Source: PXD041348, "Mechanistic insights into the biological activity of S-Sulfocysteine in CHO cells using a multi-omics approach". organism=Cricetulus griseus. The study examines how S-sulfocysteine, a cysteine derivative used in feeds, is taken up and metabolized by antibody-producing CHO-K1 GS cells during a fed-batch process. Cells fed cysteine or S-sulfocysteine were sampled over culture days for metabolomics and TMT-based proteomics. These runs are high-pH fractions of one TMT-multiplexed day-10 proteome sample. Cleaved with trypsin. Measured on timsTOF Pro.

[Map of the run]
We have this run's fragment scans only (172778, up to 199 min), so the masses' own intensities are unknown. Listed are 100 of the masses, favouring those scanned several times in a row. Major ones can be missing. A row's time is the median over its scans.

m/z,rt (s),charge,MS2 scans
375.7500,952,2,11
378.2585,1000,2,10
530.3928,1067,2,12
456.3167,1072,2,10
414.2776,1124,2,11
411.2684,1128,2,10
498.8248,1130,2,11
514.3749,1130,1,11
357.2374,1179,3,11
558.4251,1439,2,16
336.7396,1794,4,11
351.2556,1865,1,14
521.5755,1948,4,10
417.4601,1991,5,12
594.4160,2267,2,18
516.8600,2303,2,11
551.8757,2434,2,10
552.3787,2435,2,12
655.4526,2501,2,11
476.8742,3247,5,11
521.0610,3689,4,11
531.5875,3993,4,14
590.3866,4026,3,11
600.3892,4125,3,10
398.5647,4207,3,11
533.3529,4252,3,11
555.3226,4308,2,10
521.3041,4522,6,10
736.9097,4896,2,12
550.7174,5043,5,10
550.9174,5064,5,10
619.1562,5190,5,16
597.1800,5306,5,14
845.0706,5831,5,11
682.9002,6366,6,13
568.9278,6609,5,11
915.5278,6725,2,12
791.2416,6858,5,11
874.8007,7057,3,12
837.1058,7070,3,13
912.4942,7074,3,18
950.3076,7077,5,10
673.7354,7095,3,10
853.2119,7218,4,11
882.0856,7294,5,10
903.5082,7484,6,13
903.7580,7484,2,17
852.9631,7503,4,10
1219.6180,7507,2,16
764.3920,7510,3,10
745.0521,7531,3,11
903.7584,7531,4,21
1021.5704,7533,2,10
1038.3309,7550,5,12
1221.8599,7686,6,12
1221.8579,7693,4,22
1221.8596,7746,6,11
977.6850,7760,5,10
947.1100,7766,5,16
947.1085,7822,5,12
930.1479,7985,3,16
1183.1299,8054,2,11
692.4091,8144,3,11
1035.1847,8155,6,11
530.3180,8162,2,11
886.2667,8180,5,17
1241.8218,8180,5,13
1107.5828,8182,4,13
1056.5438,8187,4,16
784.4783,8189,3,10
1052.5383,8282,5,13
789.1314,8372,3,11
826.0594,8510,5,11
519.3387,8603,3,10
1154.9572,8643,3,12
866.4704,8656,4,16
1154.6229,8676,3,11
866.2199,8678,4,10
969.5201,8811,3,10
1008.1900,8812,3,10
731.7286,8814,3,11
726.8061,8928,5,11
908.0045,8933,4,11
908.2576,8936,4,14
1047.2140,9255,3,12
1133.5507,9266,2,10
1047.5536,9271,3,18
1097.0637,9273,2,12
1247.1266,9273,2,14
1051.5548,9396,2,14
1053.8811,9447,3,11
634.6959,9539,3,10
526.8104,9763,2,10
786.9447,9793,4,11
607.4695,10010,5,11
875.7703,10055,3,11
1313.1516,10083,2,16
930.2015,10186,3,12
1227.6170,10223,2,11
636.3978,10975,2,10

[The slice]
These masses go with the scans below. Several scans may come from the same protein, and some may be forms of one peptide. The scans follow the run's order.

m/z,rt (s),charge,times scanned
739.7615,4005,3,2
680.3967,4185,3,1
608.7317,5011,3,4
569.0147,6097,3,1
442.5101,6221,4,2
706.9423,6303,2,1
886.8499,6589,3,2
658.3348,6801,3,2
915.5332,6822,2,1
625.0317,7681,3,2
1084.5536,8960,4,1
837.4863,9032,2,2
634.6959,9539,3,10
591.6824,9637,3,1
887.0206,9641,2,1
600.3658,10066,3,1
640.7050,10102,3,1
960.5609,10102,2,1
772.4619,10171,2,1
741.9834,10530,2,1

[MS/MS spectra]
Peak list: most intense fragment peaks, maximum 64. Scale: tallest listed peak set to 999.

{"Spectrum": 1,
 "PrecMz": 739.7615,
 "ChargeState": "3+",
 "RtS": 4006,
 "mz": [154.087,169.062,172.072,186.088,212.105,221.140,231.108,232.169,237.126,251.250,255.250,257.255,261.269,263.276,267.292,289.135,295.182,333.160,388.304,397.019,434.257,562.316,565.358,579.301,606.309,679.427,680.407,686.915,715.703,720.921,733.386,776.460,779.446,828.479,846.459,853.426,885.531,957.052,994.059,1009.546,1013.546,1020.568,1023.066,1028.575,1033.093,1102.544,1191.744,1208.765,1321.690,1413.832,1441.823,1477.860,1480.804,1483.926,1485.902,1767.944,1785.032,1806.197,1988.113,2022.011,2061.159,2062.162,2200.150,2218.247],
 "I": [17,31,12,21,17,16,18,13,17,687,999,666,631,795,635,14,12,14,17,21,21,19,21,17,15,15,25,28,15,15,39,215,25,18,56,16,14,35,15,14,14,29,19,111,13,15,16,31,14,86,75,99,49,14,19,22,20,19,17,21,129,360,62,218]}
Candidates, best first:
- (tmtpro)-EQGNIYK(tmtpro)PNNK(tmtpro)	high
From: Caveolin (Cav1, A0A8C2MM44)
Annotated peaks: y4 776.460, a7 1413.832, b7 1441.823, b5 846.459, b4 733.386, y5 1208.765, y2 565.358, b1 434.257, b2 562.316, y9(2+) 828.479, y5-17 1191.744, b6 1009.546

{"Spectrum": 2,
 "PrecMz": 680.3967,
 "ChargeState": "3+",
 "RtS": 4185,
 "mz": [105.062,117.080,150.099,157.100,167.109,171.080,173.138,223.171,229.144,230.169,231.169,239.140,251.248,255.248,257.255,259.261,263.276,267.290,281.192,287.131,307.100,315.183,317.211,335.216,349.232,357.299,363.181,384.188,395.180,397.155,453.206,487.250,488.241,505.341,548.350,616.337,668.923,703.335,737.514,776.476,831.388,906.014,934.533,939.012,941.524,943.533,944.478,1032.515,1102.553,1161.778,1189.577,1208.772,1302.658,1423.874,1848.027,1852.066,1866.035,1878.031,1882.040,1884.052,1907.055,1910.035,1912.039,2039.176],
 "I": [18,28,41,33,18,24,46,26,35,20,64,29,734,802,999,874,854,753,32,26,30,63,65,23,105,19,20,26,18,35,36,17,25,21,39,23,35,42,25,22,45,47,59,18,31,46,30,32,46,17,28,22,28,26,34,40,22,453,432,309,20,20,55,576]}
Candidates, best first:
- (tmtpro)-K(tmtpro)ISASLQSQSPER	high
From: Signal recognition particle subunit SRP72 (Srp72, A0A061IR05)
Annotated peaks: precursor 2039.176, y10 1102.553, y7 831.388, y6 703.335, b5(2+) 548.350, b7(2+) 668.923, b12-17 1848.027, y8 944.478, y12 1302.658, y11 1189.577, y2-17 287.131, y3-17 384.188, b8 1423.874, y4 488.241, b1 737.514, b6 1208.772, b9(2+) 776.476

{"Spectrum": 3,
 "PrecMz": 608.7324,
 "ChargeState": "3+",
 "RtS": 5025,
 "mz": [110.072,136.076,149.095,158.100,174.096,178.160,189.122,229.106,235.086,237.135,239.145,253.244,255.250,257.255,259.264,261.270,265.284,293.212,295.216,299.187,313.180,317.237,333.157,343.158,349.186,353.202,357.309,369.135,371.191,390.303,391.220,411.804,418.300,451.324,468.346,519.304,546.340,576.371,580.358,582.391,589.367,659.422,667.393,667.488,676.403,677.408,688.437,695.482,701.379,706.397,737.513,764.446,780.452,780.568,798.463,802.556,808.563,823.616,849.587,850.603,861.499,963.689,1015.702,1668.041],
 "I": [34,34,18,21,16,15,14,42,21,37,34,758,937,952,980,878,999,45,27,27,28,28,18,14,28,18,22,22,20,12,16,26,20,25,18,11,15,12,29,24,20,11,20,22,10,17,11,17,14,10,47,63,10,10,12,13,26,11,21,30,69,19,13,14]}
Candidates, best first:
- (tmtpro)-K(tmtpro)LLPPSEK(tmtpro)	high
From: Heterogeneous nuclear ribonucleoprotein U-like protein 2 (Hnrnpul2, A0A8C2MC73)
Annotated peaks: y5 861.499, y4 764.446, b1 737.513, b2 850.603, y2 580.358, y1 451.324, y3 667.393, b3 963.689

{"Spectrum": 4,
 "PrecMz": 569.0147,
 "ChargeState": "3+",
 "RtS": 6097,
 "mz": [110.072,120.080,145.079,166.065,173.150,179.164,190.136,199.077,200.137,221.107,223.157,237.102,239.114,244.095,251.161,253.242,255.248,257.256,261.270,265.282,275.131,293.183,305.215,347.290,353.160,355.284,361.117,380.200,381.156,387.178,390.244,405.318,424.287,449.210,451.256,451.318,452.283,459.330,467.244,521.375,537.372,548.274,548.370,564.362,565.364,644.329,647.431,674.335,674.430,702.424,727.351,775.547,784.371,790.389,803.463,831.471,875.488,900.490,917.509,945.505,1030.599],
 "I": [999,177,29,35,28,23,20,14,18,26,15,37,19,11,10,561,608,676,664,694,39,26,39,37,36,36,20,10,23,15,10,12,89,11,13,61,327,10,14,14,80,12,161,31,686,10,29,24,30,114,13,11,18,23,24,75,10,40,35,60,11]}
Candidates, best first:
- (tmtpro)-FLHENLVPK(tmtpro)	very high
From: Isovaleryl-CoA dehydrogenase, mitochondrial (Ivd, A0A9J7G720)
Annotated peaks: immonium H 110.072, b2 565.364, b1 452.283, immonium F 120.080, y2 548.370, b3 702.424, a1 424.287, a2 537.372, b4 831.471, y1 451.318, b5 945.505, intact tag 305.215, a5 917.509, a3 674.430, y3 647.431

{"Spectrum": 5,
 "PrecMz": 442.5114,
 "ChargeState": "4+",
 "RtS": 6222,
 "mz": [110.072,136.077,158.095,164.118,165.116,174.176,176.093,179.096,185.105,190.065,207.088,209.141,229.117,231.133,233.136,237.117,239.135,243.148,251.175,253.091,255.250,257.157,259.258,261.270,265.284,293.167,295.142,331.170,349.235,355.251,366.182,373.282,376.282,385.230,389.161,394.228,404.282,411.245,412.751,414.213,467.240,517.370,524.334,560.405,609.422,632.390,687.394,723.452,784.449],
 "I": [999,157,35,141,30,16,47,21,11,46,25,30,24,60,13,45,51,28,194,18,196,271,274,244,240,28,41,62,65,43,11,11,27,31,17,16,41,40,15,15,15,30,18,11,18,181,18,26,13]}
Candidates, best first:
- (tmtpro)-VLDHTIPYLHVR	very high
From: Isovaleryl-CoA dehydrogenase, mitochondrial (Ivd, A0A9J7G720)
Annotated peaks: immonium H 110.072, y2-17 257.157, b3 632.390, immonium Y 136.077, b1 404.282, y3 411.245, y1-17 158.095, b4(2+) 385.230, b2 517.370, a1 376.282, LD internal 229.117, y5 687.394, y4 524.334, DH internal 253.091, YLH internal 414.213, y6 784.449

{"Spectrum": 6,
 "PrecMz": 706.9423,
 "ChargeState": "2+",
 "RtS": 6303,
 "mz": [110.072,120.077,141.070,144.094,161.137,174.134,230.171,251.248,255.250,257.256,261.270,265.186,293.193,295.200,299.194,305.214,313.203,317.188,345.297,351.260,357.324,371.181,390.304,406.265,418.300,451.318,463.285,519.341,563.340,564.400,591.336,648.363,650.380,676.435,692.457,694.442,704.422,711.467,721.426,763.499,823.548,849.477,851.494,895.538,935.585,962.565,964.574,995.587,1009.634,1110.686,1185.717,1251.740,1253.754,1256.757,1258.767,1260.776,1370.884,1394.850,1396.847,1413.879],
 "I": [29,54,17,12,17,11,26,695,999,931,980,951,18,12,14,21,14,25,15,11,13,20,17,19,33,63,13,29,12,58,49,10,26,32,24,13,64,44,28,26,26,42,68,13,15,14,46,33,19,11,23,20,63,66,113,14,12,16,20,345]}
Candidates, best first:
- (tmtpro)-LTMAQLK(tmtpro)	high
From: Signal recognition particle subunit SRP72 (Srp72, A0A061IR05)
Annotated peaks: y1 451.318, y2 564.400, b5 849.477, y6 995.587, b1 418.300, b2 519.341, b4 721.426, y4 763.499, b3 650.380, y3 692.457, intact tag 305.214, a1 390.304, b6 962.565

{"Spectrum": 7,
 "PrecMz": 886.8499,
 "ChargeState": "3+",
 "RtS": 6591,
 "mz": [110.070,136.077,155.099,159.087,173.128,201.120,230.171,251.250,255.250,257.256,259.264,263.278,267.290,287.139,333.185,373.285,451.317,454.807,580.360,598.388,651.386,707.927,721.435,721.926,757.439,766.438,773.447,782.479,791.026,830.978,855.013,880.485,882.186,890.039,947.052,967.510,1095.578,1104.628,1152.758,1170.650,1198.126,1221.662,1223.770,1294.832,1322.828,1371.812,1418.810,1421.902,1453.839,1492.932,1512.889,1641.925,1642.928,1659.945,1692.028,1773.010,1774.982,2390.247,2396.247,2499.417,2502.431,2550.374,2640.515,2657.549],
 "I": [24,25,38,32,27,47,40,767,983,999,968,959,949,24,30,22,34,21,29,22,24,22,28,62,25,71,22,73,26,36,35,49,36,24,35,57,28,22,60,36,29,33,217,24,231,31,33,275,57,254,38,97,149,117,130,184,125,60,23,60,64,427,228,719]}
Candidates, best first:
- (tmtpro)-K(tmtpro)TNLSAVVAAQSNWEK(tmtpro)	high
From: Signal recognition particle subunit SRP72 (Srp72, A0A061IR05)
Annotated peaks: b8 1421.902, b9 1492.932, b7 1322.828, b6 1223.770, b11 1692.028, b10(2+) 782.479, y3 766.438, y5 967.510, y4 880.485, b13(2+) 947.052, y1 451.317, y2 580.360, y6 1095.578, b12(2+) 890.039, a7 1294.832, b15(2+) 1104.628

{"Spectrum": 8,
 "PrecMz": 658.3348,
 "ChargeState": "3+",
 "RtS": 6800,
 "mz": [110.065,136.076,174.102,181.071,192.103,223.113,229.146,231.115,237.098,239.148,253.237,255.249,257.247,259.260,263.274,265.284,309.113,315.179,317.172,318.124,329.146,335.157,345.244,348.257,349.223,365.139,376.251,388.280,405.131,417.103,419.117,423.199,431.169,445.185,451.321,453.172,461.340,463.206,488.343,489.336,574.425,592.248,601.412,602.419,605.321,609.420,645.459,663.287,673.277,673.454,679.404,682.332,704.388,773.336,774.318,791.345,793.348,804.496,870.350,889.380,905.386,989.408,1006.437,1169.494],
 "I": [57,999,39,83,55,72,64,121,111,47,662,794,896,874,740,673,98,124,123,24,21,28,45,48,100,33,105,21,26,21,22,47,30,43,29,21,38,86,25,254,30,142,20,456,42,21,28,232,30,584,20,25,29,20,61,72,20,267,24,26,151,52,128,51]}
Candidates, best first:
- (tmtpro)-ALLAMYTNQAEQC(cam)R	very high
From: Signal recognition particle subunit SRP72 (Srp72, A0A061IR05)
Annotated peaks: immonium Y 136.076, b4 673.454, b3 602.419, b5 804.496, b2 489.336, y5 663.287, y7 905.386, y4 592.248, y8 1006.437, b1 376.251, y3 463.206, y6 791.345, y6-17 774.318, y8-17 989.408, y9 1169.494, a1 348.257, a2 461.340, a3 574.425, a4 645.459, y2-17 318.124, QAE internal 329.146, y6-18 773.336

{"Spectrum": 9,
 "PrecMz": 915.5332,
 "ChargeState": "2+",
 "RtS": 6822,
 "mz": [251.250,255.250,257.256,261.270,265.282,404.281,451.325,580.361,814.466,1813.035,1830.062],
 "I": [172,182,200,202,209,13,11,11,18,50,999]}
Candidates, best first:
- (tmtpro)-VLANNSLSFEK(tmtpro)	high
From: Signal recognition particle subunit SRP72 (Srp72, A0A061IR05)
Annotated peaks: precursor 1830.062, y4 814.466, b1 404.281, y2 580.361, y1 451.325

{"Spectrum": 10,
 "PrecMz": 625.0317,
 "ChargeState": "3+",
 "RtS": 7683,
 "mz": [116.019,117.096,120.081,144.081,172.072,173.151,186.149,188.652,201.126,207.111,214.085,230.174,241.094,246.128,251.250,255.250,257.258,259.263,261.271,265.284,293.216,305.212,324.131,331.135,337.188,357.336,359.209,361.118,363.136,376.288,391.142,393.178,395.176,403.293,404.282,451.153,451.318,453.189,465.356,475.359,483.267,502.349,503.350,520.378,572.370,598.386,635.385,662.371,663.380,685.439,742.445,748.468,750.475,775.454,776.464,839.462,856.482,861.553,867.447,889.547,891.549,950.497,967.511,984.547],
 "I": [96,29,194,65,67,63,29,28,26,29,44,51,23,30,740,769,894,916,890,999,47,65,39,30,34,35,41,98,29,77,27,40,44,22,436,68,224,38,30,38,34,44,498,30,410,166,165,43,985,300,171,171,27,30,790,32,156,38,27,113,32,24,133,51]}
Candidates, best first:
- (tmtpro)-VVC(cam)LIQNGSFK(tmtpro)	very high
From: Signal recognition particle subunit SRP72 (Srp72, A0A061IR05)
Annotated peaks: b3 663.380, b4 776.464, b2 503.350, b1 404.282, y1 451.318, immonium F 120.081, a4 748.468, y4 742.445, y2 598.386, a3 635.385, y5 856.482, y6-17 967.511, b5 889.547, a1 376.288, intact tag 305.212, y6 984.547, a2 475.359, a5 861.553, y5-17 839.462

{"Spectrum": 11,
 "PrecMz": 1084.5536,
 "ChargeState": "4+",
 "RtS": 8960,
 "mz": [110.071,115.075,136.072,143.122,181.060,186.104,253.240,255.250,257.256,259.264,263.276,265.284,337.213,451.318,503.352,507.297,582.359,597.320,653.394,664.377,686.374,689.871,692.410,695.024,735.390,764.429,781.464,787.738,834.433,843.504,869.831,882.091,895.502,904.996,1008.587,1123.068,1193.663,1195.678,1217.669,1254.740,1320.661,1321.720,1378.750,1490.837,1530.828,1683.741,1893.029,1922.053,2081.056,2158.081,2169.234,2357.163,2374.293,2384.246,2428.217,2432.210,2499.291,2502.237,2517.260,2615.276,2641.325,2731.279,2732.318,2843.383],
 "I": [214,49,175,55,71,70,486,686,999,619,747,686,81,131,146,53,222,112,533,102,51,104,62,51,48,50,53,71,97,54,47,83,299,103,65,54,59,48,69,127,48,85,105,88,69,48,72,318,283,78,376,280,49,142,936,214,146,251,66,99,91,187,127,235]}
Candidates, best first:
- (tmtpro)-VVPENLGLQEGTHELC(cam)YNAAC(cam)ALIGQGQLNQAMK(tmtpro)	high
From: Signal recognition particle subunit SRP72 (Srp72, A0A061IR05)
Annotated peaks: y3 653.394, y5 895.502, b16 2081.056, y2 582.359, immonium H 110.071, b22 2731.279, b2 503.352, y1 451.318, b9 1254.740, y10 1378.750, y10(2+) 689.871, y9 1321.720, y6 1008.587, y8 1193.663, b5 843.504, y4 781.464, y4-17 764.429, y21-17(2+) 1320.661

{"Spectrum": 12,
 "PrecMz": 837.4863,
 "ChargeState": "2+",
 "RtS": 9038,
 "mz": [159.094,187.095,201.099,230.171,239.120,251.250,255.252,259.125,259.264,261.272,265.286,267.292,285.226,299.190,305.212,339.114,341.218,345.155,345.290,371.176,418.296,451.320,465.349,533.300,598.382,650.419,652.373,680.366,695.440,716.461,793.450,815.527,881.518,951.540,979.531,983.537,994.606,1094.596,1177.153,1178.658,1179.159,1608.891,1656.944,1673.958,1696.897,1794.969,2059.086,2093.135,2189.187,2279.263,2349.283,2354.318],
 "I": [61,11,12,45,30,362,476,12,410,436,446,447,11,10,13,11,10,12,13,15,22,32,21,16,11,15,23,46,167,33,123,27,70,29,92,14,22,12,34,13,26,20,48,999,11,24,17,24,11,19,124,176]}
Candidates, best first:
- (tmtpro)-NNFLWPFK(tmtpro)	high
From: Large ribosomal subunit protein uL30 (Rpl7, A0A8C2QMC9)
Annotated peaks: precursor 1673.958, y3 695.440, b4 793.450, b5 979.531, y4 881.518, immonium W 159.094, b3 680.366, y1 451.320, a5 951.540, a3 652.373, y5 994.606, b2 533.300, intact tag 305.212, y2 598.382

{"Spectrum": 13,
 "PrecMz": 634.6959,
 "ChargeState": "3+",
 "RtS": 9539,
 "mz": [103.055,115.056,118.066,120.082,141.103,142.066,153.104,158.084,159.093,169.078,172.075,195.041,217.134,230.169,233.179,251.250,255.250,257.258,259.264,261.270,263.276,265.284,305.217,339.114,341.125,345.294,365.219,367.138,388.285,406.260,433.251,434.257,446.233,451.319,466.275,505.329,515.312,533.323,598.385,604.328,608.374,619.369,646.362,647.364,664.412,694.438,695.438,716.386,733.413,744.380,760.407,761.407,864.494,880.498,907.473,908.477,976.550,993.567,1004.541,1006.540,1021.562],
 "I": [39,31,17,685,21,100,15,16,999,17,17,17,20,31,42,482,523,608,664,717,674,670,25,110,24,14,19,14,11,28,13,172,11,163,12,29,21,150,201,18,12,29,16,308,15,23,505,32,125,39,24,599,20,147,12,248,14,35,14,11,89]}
Against scan 12, the neutral mass is about 228.11 Da heavier. Recurring here: that scan's y1, y2 and y3. Moved by the same mass: that scan's b2 to 761.407 (b4 here), b3 to 908.477 (b5 here), b4 to 1021.562 (b6 here).
Candidates, best first:
- (tmtpro)-EVNNFLWPFK(tmtpro)	very high
From: Large ribosomal subunit protein uL30 (Rpl7, A0A8C2QMC9)
Annotated peaks: immonium W 159.093, immonium F 120.082, b4 761.407, y3 695.438, b3 647.364, b5 908.477, y2 598.385, b1 434.257, y1 451.319, b2 533.323, a4 733.413, b6 1021.562, b4-17 744.380, a6 993.567, a3 619.369, a2 505.329, a1 406.260, b2-18 515.312, y4-17 864.494, b6-17 1004.541

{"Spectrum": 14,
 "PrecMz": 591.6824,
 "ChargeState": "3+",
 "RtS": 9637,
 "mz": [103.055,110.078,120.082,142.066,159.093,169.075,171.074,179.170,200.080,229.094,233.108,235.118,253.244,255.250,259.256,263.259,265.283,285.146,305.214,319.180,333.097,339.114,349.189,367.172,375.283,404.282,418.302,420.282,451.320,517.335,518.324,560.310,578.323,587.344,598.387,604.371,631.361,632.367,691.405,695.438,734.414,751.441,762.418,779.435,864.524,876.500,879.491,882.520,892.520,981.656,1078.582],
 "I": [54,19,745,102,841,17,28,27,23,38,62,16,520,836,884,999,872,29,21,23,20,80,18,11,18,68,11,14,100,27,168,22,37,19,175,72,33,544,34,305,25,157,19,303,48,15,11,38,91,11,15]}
Against scan 12, this peptide measures about 99.07 Da heavier. Shared peaks include scan 12's y1, y2 and y3. Moved by the same mass: scan 12's b2 to 632.367 (b3 here), b3 to 779.435 (b4 here), b4 to 892.520 (b5 here).
Candidates, best first:
- (tmtpro)-VNNFLWPFK(tmtpro)	very high
From: Large ribosomal subunit protein uL30 (Rpl7, A0A8C2QMC9)
Annotated peaks: immonium W 159.093, immonium F 120.082, b3 632.367, y3 695.438, b4 779.435, y2 598.387, b2 518.324, a4 751.441, y1 451.320, b5 892.520, a3 604.371, b1 404.282, a5 864.524, intact tag 305.214

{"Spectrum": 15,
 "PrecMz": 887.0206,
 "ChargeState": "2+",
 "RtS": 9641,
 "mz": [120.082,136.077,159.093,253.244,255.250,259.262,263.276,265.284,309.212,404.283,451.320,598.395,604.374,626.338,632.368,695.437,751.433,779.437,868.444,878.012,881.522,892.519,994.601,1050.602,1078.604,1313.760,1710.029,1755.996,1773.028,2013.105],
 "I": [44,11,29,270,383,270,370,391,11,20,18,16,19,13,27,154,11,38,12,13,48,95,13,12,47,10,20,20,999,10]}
Same neutral mass as scan 14, at another charge and at about the same time. Recurring here: scan 14's b1, b3, b4, b5, y1, y2 and y3.
Candidates, best first:
- (tmtpro)-VNNFLWPFK(tmtpro)	very high
From: Large ribosomal subunit protein uL30 (Rpl7, A0A8C2QMC9)
Annotated peaks: precursor 1773.028, y3 695.437, b5 892.519, y4 881.522, b6 1078.604, immonium F 120.082, b4 779.437, immonium W 159.093, b3 632.368, b1 404.283, a3 604.374, y1 451.320, y2 598.395, y5 994.601, precursor-18(2+) 878.012, a6 1050.602

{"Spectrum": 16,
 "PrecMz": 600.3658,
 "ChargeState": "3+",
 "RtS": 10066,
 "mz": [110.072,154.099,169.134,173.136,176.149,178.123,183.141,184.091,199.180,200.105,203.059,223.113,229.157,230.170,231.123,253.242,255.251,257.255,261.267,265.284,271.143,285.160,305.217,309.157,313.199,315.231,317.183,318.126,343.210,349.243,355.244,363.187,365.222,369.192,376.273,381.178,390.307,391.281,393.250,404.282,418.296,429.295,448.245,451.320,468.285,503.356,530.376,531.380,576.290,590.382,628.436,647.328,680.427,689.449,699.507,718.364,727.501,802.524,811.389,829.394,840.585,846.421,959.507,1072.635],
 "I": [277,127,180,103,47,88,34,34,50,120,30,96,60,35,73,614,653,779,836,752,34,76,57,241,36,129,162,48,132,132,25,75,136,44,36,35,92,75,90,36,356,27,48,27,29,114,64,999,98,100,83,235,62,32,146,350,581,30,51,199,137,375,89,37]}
Candidates, best first:
- (tmtpro)-LLPVLIQAAQLC(cam)R	very high
From: Signal recognition particle subunit SRP72 (Srp72, A0A061IR05)
Annotated peaks: b2 531.380, b4 727.501, y7 846.421, b1 418.296, y6 718.364, y5 647.328, y7-17 829.394, a4 699.507, b5 840.585, y4 576.290, y8 959.507, b3 628.436

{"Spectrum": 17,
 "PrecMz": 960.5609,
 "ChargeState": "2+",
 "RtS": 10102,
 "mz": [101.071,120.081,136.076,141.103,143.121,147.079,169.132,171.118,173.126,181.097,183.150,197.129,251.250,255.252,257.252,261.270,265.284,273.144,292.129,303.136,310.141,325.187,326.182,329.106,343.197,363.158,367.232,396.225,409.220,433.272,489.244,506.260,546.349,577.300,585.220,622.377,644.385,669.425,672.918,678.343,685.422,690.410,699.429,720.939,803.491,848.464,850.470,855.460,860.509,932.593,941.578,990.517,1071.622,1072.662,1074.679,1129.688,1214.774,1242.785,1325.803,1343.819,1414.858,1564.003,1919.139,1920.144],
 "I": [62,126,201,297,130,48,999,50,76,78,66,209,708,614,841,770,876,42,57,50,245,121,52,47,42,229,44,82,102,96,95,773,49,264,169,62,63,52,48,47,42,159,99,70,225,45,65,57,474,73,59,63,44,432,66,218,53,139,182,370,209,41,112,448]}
Candidates, best first:
- (tmtpro)-QLGSLGVLGITAPVQY	very high
From: Isovaleryl-CoA dehydrogenase, mitochondrial (Ivd, A0A9J7G720)
Annotated peaks: y4 506.260, b6 860.509, b8 1072.662, b11 1343.819, y5 577.300, y2 310.141, b5 803.491, b9 1129.688, b12 1414.858, immonium Y 136.076, b11-18 1325.803, b4 690.410, b10 1242.785, PVQ internal 325.187, b1 433.272, APVQ internal 396.225, immonium Q 101.071, b7-18 941.578, y2-18 292.129, a10 1214.774, b2 546.349, y6 678.343, y8 848.464, GITA internal 343.197

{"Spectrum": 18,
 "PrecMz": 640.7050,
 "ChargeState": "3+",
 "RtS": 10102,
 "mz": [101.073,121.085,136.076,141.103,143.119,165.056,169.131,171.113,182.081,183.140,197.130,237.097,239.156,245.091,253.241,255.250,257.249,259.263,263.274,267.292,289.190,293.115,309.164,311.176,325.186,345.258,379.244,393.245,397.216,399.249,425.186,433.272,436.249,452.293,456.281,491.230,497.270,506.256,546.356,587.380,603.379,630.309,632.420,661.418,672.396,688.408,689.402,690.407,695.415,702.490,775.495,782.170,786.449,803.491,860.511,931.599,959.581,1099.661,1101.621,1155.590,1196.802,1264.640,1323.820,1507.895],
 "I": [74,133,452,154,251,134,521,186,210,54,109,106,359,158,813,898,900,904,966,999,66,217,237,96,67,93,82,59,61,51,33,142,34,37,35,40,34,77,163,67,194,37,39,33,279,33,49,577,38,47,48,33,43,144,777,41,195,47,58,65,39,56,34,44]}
The same neutral mass as scan 17, at another charge and at about the same time. Shared peaks include scan 17's b1, b2, b4, b5, b6 and y4.
Candidates, best first:
- (tmtpro)-QLGSLGVLGITAPVQY	very high
From: Isovaleryl-CoA dehydrogenase, mitochondrial (Ivd, A0A9J7G720)
Annotated peaks: b6 860.511, b4 690.407, immonium Y 136.076, b4-18 672.396, y2-17 293.115, y1 182.081, b7 959.581, b3 603.379, b2 546.356, b5 803.491, b1 433.272, y4 506.256, PVQ internal 325.186, a5 775.495

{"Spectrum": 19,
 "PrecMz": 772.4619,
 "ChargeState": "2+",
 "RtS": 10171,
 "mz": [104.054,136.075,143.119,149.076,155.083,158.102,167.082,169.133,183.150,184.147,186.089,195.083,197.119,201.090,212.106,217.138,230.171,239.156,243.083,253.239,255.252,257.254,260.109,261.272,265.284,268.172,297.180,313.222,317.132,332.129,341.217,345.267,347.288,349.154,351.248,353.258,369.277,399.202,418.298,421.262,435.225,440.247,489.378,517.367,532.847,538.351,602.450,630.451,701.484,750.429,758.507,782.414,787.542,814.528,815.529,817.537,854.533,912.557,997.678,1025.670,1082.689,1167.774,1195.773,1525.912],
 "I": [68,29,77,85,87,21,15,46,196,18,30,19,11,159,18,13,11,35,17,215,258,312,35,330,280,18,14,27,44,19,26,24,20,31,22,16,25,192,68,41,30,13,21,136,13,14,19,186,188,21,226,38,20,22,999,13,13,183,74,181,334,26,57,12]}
Candidates, best first:
- (tmtpro)-LVLAGGPLGIMQA	very high
From: Isovaleryl-CoA dehydrogenase, mitochondrial (Ivd, A0A9J7G720)
Annotated peaks: b6 815.529, b9 1082.689, b5 758.507, b4 701.484, b3 630.451, b8 1025.670, y2-17 201.090, b2 517.367, GP internal 155.083, a8 997.678, immonium M 104.054, b1 418.298, b10 1195.773, y3 349.154, AGG internal 186.089, a10 1167.774, VLAG internal 341.217, y3-17 332.129, a3 602.450

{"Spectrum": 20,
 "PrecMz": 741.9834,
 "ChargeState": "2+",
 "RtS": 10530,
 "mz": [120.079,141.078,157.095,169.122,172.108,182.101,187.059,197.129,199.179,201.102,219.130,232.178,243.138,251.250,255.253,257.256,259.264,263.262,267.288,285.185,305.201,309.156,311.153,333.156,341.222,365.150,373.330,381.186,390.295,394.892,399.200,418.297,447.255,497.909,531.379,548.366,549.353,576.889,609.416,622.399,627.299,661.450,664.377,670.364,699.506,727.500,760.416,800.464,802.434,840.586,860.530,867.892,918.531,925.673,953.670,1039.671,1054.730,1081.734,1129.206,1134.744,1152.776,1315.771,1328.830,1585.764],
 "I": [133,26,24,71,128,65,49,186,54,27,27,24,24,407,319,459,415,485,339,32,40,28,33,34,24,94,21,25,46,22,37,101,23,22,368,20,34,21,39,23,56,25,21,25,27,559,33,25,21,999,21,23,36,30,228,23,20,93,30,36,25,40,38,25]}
Against scan 16, this peptide measures about 316.12 Da lighter. Shared peaks include scan 16's b1, b2, b4 and b5.
Candidates, best first:
- (tmtpro)-LLPVLIQAAQL	very high
From: Signal recognition particle subunit SRP72 (Srp72, A0A061IR05)
Annotated peaks: b5 840.586, b4 727.500, b2 531.379, b6 953.670, b1 418.297, b7 1081.734, QAAQ internal 399.200, b8-18 1134.744, a6 925.673, a4 699.506, b8 1152.776, y2-17 243.138

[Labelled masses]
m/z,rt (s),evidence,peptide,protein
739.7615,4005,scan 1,(tmtpro)-EQGNIYK(tmtpro)PNNK(tmtpro),Cav1
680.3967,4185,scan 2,(tmtpro)-K(tmtpro)ISASLQSQSPER,Srp72
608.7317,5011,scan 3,(tmtpro)-K(tmtpro)LLPPSEK(tmtpro),Hnrnpul2
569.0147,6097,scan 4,(tmtpro)-FLHENLVPK(tmtpro),Ivd
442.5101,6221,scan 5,(tmtpro)-VLDHTIPYLHVR,Ivd
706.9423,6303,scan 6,(tmtpro)-LTMAQLK(tmtpro),Srp72
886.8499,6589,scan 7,(tmtpro)-K(tmtpro)TNLSAVVAAQSNWEK(tmtpro),Srp72
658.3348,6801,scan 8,(tmtpro)-ALLAMYTNQAEQC(cam)R,Srp72
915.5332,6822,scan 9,(tmtpro)-VLANNSLSFEK(tmtpro),Srp72
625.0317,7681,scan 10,(tmtpro)-VVC(cam)LIQNGSFK(tmtpro),Srp72
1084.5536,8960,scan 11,(tmtpro)-VVPENLGLQEGTHELC(cam)YNAAC(cam)ALIGQGQLNQAMK(tmtpro),Srp72
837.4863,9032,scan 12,(tmtpro)-NNFLWPFK(tmtpro),Rpl7
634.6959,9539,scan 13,(tmtpro)-EVNNFLWPFK(tmtpro),Rpl7
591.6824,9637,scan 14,(tmtpro)-VNNFLWPFK(tmtpro),Rpl7
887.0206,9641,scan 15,(tmtpro)-VNNFLWPFK(tmtpro),Rpl7
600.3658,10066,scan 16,(tmtpro)-LLPVLIQAAQLC(cam)R,Srp72
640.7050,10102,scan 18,(tmtpro)-QLGSLGVLGITAPVQY,Ivd
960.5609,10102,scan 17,(tmtpro)-QLGSLGVLGITAPVQY,Ivd
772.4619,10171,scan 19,(tmtpro)-LVLAGGPLGIMQA,Ivd
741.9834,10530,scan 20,(tmtpro)-LLPVLIQAAQL,Srp72

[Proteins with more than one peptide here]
- Scans 2, 6, 7, 8, 9, 10, 11, 16 and 20: 9 peptides of Signal recognition particle subunit SRP72 (Srp72, A0A061IR05). These scans cover residues 52-62, 74-84, 148-197, 311-350 and 377-383 of its 671 residues.
- Scans 4, 5, 17, 18 and 19: 4 peptides of Isovaleryl-CoA dehydrogenase, mitochondrial (Ivd, A0A9J7G720). These scans cover residues 55-63, 82-97 and 314-338 of its 452 residues.
- Scans 12, 13, 14 and 15: 3 peptides of Large ribosomal subunit protein uL30 (Rpl7, A0A8C2QMC9). These scans cover residues 203-212 of its 248 residues.